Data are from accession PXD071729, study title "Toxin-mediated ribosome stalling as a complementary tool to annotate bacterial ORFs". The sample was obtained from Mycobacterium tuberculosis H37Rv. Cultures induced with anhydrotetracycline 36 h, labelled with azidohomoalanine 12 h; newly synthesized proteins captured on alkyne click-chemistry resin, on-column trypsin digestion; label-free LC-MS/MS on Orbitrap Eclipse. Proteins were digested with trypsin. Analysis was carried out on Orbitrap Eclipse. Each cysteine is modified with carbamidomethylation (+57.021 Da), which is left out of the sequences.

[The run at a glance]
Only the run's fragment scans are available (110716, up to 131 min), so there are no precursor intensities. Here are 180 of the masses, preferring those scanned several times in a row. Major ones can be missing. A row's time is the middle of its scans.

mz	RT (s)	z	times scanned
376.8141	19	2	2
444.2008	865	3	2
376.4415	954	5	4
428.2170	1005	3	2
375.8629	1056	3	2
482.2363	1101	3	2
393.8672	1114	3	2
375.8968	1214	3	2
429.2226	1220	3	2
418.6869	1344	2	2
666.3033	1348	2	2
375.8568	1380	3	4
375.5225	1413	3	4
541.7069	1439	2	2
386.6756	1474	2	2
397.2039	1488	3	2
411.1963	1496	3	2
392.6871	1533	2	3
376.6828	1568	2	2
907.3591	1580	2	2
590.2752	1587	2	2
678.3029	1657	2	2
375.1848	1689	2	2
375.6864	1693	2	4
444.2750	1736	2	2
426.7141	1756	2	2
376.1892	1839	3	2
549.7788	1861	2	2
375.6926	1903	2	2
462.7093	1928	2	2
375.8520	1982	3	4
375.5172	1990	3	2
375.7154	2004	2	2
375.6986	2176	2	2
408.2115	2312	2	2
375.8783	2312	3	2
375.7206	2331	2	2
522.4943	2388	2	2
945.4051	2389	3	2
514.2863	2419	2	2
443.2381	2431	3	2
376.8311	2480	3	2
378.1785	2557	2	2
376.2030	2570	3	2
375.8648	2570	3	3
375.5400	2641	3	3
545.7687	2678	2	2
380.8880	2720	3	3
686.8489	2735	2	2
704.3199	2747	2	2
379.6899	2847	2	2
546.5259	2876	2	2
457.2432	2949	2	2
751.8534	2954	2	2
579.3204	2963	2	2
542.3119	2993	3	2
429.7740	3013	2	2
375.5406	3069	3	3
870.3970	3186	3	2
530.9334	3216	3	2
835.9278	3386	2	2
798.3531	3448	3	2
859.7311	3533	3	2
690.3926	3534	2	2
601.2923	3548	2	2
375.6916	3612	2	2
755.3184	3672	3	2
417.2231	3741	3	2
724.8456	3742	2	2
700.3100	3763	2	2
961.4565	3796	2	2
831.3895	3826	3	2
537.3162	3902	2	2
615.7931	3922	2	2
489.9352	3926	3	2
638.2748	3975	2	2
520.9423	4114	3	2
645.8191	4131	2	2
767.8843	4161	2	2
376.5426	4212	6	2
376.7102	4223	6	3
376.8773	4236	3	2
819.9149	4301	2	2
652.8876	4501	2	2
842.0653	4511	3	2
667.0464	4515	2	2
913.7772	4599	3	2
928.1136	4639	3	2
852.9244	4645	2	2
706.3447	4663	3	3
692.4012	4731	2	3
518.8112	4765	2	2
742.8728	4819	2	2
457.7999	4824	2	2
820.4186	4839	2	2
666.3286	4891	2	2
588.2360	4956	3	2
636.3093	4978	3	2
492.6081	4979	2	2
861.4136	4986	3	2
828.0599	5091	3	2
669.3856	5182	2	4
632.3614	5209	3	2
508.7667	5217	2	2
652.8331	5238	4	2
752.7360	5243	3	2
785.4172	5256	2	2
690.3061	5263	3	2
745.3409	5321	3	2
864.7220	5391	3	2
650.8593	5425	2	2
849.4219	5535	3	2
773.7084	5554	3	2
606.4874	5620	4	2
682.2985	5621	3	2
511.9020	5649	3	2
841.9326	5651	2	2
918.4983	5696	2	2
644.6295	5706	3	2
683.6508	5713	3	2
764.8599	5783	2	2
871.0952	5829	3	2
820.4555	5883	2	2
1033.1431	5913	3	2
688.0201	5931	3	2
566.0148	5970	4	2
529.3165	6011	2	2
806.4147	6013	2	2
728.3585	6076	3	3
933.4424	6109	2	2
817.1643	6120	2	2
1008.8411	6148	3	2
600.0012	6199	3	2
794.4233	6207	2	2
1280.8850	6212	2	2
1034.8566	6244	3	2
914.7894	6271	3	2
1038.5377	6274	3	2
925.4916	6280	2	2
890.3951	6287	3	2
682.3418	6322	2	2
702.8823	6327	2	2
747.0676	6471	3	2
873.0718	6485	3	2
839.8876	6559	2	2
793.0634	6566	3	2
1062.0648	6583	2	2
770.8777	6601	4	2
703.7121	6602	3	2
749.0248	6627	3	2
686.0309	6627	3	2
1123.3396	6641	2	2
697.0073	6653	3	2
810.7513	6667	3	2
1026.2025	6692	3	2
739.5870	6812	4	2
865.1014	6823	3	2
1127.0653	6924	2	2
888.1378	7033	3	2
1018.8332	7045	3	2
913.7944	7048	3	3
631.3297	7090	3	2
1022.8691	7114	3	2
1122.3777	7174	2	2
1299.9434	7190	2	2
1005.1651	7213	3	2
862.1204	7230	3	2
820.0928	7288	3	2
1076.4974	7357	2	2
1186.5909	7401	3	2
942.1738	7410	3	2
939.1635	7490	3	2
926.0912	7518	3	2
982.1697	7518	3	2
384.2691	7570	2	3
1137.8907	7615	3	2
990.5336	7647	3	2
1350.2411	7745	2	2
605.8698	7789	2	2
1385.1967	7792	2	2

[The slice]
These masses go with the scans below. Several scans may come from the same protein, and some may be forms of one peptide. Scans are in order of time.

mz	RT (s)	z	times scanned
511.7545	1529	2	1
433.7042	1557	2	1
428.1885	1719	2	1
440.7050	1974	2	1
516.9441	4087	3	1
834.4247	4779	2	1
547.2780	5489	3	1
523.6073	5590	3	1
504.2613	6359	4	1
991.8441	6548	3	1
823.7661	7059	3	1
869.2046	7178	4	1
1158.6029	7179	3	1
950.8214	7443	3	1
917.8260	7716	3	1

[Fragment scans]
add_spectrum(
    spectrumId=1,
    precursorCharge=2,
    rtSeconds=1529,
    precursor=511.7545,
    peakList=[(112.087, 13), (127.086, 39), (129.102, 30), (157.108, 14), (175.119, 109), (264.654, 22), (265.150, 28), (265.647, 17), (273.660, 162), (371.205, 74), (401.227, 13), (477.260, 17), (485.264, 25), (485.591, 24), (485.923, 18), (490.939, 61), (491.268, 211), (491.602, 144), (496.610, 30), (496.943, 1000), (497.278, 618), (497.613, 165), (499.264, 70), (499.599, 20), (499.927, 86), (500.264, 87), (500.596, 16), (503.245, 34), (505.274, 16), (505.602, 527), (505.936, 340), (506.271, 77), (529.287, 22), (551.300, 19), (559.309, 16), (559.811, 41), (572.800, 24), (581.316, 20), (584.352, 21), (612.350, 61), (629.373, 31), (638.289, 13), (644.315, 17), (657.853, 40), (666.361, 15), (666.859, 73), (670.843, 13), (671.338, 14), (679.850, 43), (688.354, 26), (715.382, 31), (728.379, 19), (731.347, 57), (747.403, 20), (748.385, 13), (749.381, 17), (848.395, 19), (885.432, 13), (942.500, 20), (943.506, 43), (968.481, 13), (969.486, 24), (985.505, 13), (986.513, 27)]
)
Match: RIDGAYGDR - 90%
Ion assignments:
112.087,immonium R-NH3
157.108,y1-H2O
175.119,y1
503.245,precursor-NH3^2
638.289,y6
848.395,b8

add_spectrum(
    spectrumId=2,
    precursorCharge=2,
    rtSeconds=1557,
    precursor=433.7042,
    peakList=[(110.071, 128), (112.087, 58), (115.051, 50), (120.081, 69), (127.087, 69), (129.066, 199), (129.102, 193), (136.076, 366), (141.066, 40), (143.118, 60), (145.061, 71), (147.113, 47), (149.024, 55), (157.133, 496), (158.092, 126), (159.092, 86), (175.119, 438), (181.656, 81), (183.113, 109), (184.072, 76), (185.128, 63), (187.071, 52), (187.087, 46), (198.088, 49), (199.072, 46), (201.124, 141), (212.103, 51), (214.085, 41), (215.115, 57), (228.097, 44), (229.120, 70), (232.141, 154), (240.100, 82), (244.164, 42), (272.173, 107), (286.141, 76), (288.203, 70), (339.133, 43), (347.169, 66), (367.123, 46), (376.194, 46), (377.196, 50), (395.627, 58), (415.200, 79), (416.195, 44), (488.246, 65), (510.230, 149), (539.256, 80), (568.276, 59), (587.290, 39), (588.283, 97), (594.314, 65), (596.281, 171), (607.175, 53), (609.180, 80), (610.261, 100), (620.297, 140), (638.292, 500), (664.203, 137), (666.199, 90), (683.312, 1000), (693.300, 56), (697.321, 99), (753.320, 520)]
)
Match: IDGAYGDR - 99%
Ion assignments:
112.087,immonium R-NH3
136.076,immonium Y
158.092,y1-NH3
175.119,y1
201.124,a2
229.120,b2
286.141,b3
347.169,y3
510.230,y4
638.292,y6
753.320,y7

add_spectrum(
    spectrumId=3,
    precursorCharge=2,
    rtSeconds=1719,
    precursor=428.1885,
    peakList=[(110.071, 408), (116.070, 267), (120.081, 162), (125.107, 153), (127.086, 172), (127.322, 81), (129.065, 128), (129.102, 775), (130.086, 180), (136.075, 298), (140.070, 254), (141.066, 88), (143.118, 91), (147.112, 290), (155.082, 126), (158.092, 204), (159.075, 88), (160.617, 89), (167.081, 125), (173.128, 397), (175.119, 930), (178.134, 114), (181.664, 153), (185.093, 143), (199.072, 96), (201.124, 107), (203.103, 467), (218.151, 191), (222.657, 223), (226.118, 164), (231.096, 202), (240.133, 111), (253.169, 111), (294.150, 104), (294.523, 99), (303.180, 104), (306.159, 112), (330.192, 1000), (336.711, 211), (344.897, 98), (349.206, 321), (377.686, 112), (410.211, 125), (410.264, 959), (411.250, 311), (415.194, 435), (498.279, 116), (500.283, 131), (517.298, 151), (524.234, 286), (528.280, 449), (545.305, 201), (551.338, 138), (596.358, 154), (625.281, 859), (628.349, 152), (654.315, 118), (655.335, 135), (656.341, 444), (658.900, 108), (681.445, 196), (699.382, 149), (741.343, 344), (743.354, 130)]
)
Match: TETSMMR - 95%
Ion assignments:
158.092,y1-NH3
175.119,y1
203.103,a2
231.096,b2
306.159,y2
524.234,y4
625.281,y5

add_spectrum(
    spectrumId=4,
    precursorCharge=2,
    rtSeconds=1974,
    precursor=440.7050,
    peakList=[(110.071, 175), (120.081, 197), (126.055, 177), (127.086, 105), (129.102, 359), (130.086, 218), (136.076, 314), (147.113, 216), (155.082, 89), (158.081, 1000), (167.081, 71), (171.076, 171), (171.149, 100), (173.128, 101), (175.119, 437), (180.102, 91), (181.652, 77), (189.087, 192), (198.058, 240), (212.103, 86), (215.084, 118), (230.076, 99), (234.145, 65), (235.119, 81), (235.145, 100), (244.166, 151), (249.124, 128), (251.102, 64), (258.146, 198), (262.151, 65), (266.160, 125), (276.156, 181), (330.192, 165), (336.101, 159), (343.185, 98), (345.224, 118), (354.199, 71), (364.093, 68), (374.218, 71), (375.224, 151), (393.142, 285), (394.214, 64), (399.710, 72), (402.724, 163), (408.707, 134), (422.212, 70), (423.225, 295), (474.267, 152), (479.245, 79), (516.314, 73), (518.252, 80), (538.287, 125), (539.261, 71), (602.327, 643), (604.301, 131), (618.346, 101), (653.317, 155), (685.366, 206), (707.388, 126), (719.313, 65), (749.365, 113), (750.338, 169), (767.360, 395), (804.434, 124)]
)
Match: MM[Oxidation]GAEGLR - 80%; else M[Oxidation]MGAEGLR - 20%
Positional isomers that this scan does not fully resolve.
Ion assignments for the leading candidate:
175.119,y1
215.084,b2-CH4SO
336.101,b3
345.224,y3
408.707,precursor-CH4SO^2
474.267,y4
602.327,y6
685.366,y7-CH4SO
749.365,y7

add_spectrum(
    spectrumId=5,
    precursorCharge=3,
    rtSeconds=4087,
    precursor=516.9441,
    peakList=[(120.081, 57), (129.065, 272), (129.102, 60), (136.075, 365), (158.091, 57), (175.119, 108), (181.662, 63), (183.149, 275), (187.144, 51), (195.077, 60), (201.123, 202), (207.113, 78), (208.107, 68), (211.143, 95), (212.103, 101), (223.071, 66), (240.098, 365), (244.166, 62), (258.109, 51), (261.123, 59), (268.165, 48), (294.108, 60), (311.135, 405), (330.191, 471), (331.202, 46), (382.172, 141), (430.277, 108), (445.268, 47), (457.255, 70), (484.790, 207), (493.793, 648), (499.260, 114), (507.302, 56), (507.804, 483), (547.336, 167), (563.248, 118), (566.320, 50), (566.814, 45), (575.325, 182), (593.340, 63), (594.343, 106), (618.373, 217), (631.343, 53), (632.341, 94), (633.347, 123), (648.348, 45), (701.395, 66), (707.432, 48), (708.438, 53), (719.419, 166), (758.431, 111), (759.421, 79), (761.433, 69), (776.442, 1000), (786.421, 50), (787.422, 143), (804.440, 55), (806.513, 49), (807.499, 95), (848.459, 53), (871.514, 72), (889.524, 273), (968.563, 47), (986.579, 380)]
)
Match: EQAAYPLGTAFRPK - 99%
Ion assignments:
120.081,immonium F
129.102,y1-H2O
136.075,immonium Y
183.149,PL-CO internal
211.143,PL internal
240.098,b2-H2O
244.166,y2
258.109,b2
261.123,YP internal
268.165,PLG internal
311.135,b3-H2O
382.172,b4-H2O
445.268,y8^2
484.790,y9-H2O^2
493.793,y9^2
547.336,y4
563.248,b5
566.320,y10-H2O^2
566.814,y10-NH3^2
575.325,y10^2
618.373,y5
719.419,y6
758.431,y7-H2O
759.421,y7-NH3
776.442,y7
871.514,y8-H2O
889.524,y8
968.563,y9-H2O
986.579,y9

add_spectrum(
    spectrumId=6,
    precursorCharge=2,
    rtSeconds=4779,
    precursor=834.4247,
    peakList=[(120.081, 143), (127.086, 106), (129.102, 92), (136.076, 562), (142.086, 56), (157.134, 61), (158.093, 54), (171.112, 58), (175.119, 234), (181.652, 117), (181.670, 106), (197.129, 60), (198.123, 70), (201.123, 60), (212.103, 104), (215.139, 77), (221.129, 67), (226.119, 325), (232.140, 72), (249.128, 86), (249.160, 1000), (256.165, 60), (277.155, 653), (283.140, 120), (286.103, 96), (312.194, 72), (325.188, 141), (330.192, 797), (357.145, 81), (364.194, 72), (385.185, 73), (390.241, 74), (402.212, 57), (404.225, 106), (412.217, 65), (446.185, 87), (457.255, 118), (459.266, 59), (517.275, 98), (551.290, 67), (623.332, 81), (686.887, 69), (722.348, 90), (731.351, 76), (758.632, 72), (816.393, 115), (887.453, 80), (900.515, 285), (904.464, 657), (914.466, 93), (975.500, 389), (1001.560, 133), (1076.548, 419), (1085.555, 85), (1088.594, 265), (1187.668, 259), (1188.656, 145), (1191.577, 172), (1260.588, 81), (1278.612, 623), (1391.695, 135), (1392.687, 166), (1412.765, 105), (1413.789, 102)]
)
Match: LYISDTAAPNAFATGR - 99%
Ion assignments:
120.081,immonium F
136.076,immonium Y
158.093,y1-NH3
175.119,y1
201.123,IS internal
212.103,PN internal
232.140,y2
249.160,a2
277.155,b2
283.140,APN internal
390.241,b3
404.225,y4
459.266,b4-H2O
551.290,y5
816.393,y8-NH3
904.464,y9
914.466,b9-H2O
975.500,y10
1076.548,y11
1191.577,y12
1260.588,y13-H2O
1278.612,y13
1391.695,y14
1392.687,y14 iso1

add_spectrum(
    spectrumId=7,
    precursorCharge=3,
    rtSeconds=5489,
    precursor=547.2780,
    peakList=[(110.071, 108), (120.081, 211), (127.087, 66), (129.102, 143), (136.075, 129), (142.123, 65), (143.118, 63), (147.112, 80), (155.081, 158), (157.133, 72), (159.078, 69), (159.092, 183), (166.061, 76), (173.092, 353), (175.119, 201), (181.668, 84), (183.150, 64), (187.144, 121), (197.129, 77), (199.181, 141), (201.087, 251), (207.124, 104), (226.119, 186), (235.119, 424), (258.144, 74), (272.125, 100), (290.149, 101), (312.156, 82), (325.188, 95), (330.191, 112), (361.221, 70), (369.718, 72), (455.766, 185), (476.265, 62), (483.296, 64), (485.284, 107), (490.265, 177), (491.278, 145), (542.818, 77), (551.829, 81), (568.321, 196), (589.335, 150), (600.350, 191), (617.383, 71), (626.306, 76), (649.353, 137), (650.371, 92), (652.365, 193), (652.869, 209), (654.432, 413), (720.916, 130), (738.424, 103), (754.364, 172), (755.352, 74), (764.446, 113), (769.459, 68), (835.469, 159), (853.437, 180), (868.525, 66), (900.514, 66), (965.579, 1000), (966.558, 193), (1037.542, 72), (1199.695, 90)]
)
Match: ITDWSALVQQAHDR - 90%
Ion assignments:
110.071,immonium H
159.092,immonium W
175.119,y1
187.144,a2
197.129,b2-H2O
290.149,y2
312.156,b3-H2O
626.306,y5
754.364,y6
755.352,y13-NH3^2
853.437,y7
1037.542,y9
Likely interfering peptide: AEAAVPHPVDPIVLGR (3+, m/z 547.64): b2 201.087, b3 272.125, y6 654.432, y7 769.459, y9 965.579, y11 1199.695

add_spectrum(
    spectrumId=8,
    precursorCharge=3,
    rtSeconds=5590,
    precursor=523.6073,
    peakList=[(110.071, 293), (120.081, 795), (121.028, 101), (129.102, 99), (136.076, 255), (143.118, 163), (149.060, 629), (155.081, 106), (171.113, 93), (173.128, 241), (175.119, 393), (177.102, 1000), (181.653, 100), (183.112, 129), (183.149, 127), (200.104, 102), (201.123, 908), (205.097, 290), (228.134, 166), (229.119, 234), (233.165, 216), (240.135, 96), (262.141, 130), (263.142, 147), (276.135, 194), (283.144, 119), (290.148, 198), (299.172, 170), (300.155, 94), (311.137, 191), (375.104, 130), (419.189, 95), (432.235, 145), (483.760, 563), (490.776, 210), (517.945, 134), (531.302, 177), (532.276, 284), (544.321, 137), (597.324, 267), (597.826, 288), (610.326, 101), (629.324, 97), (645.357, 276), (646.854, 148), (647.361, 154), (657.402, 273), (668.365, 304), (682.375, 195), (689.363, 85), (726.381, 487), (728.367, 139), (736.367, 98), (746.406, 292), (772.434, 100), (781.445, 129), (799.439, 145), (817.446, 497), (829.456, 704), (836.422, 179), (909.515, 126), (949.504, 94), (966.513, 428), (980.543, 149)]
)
Match: IGSLFSTHPPIEDR - 99%
Ion assignments:
110.071,immonium H
120.081,immonium F
143.118,a2
171.113,b2
175.119,y1
240.135,b3-H2O
290.148,y2
419.189,y3
532.276,y4
629.324,y5
726.381,y6
728.367,y13^2
Likely interfering peptide: GFAVGAVHGDLGQLAR (3+, m/z 523.28): b2 205.097, b3 276.135, y5 544.321, y6 657.402, y7 772.434, y8 829.456, y9 966.513

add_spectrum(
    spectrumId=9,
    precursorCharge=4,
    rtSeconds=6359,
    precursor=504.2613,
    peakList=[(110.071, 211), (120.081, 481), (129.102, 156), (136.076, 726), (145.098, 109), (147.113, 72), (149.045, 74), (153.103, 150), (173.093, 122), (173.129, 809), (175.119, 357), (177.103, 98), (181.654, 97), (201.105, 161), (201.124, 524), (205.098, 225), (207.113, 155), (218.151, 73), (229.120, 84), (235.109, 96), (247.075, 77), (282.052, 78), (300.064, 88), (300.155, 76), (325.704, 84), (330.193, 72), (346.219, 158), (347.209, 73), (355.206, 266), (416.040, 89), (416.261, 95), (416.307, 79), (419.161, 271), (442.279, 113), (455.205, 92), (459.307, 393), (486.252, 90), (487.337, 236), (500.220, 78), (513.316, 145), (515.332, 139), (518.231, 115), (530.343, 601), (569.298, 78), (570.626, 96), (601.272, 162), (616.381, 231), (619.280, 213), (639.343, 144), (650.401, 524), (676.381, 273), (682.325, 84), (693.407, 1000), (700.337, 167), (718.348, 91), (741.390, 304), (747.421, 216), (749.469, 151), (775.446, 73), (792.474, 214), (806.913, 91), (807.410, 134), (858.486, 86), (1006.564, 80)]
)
Match: FGVPMGFGGPHAGYLAVHAK picked at isotope +1 - 90%
Ion assignments:
110.071,immonium H
120.081,immonium F
129.102,y1-H2O
136.076,immonium Y
147.113,y1
177.103,a2
201.124,y2-NH3
205.098,b2
218.151,y2
355.206,y3
570.626,y17^3
639.343,y13^2
741.390,y15^2
806.913,y16^2
807.410,y16^2 iso1
858.486,y8

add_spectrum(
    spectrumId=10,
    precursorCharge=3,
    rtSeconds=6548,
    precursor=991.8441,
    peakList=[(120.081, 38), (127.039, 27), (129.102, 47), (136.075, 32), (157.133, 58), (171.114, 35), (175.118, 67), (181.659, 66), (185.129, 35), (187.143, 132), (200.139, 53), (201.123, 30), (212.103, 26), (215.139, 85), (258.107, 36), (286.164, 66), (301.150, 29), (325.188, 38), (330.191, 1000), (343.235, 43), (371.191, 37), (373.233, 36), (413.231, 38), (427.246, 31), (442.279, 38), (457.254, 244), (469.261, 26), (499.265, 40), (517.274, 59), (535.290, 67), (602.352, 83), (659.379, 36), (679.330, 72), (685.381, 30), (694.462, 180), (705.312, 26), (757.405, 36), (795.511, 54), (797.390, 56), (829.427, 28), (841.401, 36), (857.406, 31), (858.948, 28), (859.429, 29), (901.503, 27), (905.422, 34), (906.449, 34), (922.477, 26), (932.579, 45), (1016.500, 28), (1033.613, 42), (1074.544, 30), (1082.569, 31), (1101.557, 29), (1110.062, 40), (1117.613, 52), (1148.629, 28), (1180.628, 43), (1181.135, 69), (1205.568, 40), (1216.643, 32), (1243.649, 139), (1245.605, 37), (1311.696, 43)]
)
Match: ALADANTVAVSMIGQGYYDTHTPPVLLR - 90%
Ion assignments:
136.075,immonium Y
157.133,a2
175.118,y1
185.129,b2
371.191,b4
694.462,y6
757.405,y13-H2O^2
795.511,y7
858.948,y15^2
932.579,y8
1033.613,y9
1148.629,y10
1311.696,y11

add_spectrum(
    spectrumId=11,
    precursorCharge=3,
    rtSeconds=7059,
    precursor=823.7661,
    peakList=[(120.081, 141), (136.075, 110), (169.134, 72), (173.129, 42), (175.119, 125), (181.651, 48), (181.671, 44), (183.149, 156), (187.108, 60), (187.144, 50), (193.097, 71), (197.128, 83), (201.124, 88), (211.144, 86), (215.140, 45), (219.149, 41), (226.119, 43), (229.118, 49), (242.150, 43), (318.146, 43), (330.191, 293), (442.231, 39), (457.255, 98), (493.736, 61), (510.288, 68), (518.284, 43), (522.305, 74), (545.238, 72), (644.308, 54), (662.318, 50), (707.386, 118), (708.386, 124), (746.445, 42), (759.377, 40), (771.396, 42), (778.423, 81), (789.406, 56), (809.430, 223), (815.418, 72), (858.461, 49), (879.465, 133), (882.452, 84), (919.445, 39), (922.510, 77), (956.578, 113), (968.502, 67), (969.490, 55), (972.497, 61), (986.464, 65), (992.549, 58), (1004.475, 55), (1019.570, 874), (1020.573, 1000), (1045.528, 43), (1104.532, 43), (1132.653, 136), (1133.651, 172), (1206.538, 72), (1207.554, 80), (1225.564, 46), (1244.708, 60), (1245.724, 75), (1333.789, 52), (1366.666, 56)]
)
Match: GYPVSSAPYGSASILPITWAYIR - 99%
Ion assignments:
136.075,immonium Y
175.119,y1
193.097,a2
318.146,b3
442.231,PVSSA internal
510.288,y8^2
522.305,y4
644.308,b7-H2O
662.318,b7
708.386,y5
759.377,b8
809.430,y6
922.510,y7
1019.570,y8
1020.573,y8 iso1
1132.653,y9
1133.651,y9 iso1
1206.538,b13-H2O
1245.724,y10

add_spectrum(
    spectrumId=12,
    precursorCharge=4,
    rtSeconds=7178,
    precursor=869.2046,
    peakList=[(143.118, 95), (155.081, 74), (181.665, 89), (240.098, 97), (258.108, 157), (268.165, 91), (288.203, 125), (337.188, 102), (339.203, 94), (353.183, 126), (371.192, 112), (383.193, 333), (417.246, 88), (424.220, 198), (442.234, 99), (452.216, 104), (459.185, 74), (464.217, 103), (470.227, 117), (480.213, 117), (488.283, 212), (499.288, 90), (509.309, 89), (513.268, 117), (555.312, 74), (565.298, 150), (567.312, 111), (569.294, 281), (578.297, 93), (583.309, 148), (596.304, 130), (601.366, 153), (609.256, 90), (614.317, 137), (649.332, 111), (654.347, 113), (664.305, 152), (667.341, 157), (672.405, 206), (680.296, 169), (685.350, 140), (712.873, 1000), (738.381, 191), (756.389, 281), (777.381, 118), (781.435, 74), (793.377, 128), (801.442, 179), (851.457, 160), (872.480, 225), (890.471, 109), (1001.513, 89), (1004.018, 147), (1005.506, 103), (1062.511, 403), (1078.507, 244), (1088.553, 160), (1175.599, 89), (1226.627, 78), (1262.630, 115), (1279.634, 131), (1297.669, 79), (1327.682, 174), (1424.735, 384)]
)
Match: AVPAGILDTLTDTGAAPGLDSLPPAASEAEALAELR - 90%
Ion assignments:
143.118,a2
268.165,b3
288.203,y2
337.188,PPAA internal
339.203,b4
383.193,PGLD internal
417.246,y3
424.220,PPAAS internal
470.227,PGLDS internal
488.283,y4
509.309,b6
567.312,PAGILD internal
583.309,PGLDSL internal
601.366,y5
672.405,y6
712.873,y14^2
801.442,y7
872.480,y8
1001.513,y9
1004.018,y20^2
1088.553,y10
1327.682,y13
1424.735,y14
Likely interfering peptide: EQIAATAAISAGDQSIGDLIAEAM[Oxidation]DK (3+, m/z 869.09): b2 258.108, b3 371.192, y4 480.213, b5 513.268, y5 609.256, b6 614.317, y6 680.296, b7 685.350, b8 756.389, y7 793.377, y10 1078.507

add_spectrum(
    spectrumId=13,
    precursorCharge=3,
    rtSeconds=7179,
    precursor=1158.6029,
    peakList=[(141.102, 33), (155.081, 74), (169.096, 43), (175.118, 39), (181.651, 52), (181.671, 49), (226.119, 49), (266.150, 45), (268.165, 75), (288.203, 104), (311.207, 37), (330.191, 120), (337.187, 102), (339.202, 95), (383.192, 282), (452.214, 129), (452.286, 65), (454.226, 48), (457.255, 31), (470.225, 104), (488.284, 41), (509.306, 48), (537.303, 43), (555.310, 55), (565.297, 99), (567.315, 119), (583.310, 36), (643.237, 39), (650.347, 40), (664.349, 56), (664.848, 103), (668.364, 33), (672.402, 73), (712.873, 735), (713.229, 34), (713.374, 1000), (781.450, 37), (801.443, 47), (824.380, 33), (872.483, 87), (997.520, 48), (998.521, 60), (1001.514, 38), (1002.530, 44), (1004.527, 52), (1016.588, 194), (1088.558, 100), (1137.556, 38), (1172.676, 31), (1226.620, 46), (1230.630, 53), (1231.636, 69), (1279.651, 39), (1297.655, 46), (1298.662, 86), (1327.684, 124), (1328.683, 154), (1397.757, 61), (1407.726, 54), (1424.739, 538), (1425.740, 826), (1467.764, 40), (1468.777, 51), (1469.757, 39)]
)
Same neutral mass as scan 12, in a different charge state and at about the same time. The peaks in common include that scan's y4, y6, y7, y8, y10, y13, y14 and y14^2.
Match: AVPAGILDTLTDTGAAPGLDSLPPAASEAEALAELR - 90%
Ion assignments:
175.118,y1
226.119,PAG internal
266.150,PPA internal
268.165,b3
288.203,y2
311.207,a4
337.187,PPAA internal
339.202,b4
383.192,PGLD internal
452.286,PAGIL internal
470.225,PGLDS internal
488.284,y4
509.306,b6
567.315,PAGILD internal
583.310,PGLDSL internal
664.349,y13^2
672.402,y6
712.873,y14^2
713.374,y14^2 iso1
801.443,y7
872.483,y8
1088.558,y10
1230.630,y12
1231.636,y12 iso1
1327.684,y13
1328.683,y13 iso1
1424.739,y14
1425.740,y14 iso1
1467.764,b16
1468.777,b16 iso1

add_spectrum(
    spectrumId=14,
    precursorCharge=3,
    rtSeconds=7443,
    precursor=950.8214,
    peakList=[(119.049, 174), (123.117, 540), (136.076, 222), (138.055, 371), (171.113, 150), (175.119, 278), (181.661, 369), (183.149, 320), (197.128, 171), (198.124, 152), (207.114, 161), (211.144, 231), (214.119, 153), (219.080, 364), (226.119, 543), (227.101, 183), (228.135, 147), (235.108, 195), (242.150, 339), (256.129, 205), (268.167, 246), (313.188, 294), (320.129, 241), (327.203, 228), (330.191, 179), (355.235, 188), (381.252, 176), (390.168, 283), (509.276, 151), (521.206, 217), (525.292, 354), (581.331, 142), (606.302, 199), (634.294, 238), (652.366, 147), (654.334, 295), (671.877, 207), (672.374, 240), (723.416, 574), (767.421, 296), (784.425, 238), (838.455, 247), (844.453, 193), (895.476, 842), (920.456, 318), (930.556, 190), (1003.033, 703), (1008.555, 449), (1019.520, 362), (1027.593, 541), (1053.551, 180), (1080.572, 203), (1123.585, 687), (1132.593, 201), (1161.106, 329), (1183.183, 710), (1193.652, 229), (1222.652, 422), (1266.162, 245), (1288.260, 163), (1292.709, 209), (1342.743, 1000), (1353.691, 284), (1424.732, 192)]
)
Match: AM[Oxidation]TPISQTPGLLAEAMVDLGAIEHNVR - 99%
Ion assignments:
175.119,y1
219.080,b2
256.129,b3-CH4SO
268.167,PGL internal
320.129,b3
355.235,GLLA internal
381.252,PGLL internal
525.292,y4
581.331,PGLLAE internal
654.334,y5
767.421,y6
838.455,y7
844.453,y24^3
895.476,y8
1003.033,y19^2
1008.555,y9
1053.551,y20^2
1123.585,y10
1161.106,y22^2
1222.652,y11
1266.162,y24^2
1353.691,y12
1424.732,y13
Likely interfering peptide: VAAALPEYMLPAAYVVLDEIPITAHGK (3+, m/z 951.52): b2 171.113, b3 242.150, b4 313.188, b7 652.366, y7 723.416, y10 1080.572, y11 1193.652

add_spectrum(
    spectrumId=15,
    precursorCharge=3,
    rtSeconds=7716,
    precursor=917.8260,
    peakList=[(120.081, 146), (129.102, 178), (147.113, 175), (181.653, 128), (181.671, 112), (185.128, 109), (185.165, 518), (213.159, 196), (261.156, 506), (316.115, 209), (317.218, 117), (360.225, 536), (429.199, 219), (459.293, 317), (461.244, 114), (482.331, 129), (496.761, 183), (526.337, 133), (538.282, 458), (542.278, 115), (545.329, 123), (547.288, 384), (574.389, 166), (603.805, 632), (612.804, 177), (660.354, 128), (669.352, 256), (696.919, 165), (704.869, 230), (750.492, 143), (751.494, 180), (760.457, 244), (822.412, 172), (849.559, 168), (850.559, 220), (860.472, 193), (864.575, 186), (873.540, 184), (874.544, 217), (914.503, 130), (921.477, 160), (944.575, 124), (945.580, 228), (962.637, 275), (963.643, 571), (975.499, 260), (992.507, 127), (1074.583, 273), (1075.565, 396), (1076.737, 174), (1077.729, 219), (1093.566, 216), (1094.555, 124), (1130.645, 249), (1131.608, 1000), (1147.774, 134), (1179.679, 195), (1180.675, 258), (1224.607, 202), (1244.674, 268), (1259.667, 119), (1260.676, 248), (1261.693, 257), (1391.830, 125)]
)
Match: HIGLDSQAVATMLAVIGVDSLDDLAVK - 99%
Ion assignments:
129.102,y1-H2O
147.113,y1
185.128,LA internal
317.218,y3
461.244,b9^2
496.761,b10^2
538.282,b11-H2O^2
545.329,y5
547.288,b11^2
603.805,b12-H2O^2
612.804,b12^2
660.354,y6
669.352,b13^2
704.869,b14^2
822.412,b8
860.472,y8
921.477,b9
975.499,y9
992.507,b10
1075.565,b11-H2O
1093.566,b11
1224.607,b12
1244.674,y12
Likely interfering peptide: VIGAGKPLLIIAEDVEGEALSTLVVNK (3+, m/z 916.86): b2 213.159, y2 261.156, y3 360.225, y4 459.293, b6 526.337, y7 760.457, b9 849.559, y8 873.540, y9 944.575, b10 962.637, y11 1130.645

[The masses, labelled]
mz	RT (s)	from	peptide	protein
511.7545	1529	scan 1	RIDGAYGDR	gcvP
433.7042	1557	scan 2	IDGAYGDR	gcvP
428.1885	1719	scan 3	TETSMMR	gcvP
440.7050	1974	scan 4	MM[Oxidation]GAEGLR (site uncertain)	gcvP
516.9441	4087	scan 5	EQAAYPLGTAFRPK	gcvP
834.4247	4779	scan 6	LYISDTAAPNAFATGR	htpX
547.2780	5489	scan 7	ITDWSALVQQAHDR	gcvP
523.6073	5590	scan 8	IGSLFSTHPPIEDR	htpX
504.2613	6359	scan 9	FGVPMGFGGPHAGYLAVHAK picked at isotope +1	gcvP
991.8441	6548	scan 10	ALADANTVAVSMIGQGYYDTHTPPVLLR	gcvP
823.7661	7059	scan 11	GYPVSSAPYGSASILPITWAYIR	gcvP
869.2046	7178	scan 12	AVPAGILDTLTDTGAAPGLDSLPPAASEAEALAELR	gcvP
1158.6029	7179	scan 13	AVPAGILDTLTDTGAAPGLDSLPPAASEAEALAELR	gcvP
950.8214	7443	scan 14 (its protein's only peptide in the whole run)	AM[Oxidation]TPISQTPGLLAEAMVDLGAIEHNVR	alr (rests on one peptide)
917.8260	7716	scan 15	HIGLDSQAVATMLAVIGVDSLDDLAVK	gcvP

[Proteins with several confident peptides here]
- Scans 1, 2, 3, 4, 5, 7, 9, 10, 11, 12, 13 and 15: 11 peptides of Probable glycine dehydrogenase (decarboxylating) (gcvP, P9WN53). These scans cover residues 11-101, 226-239, 273-292, 468-474, 730-760, 900-913 and 920-928 of its 941 residues.
- Scans 6 and 8: 2 peptides of Protease HtpX homolog (htpX, P9WHS5). These scans cover residues 92-107 and 263-276 of its 286 residues.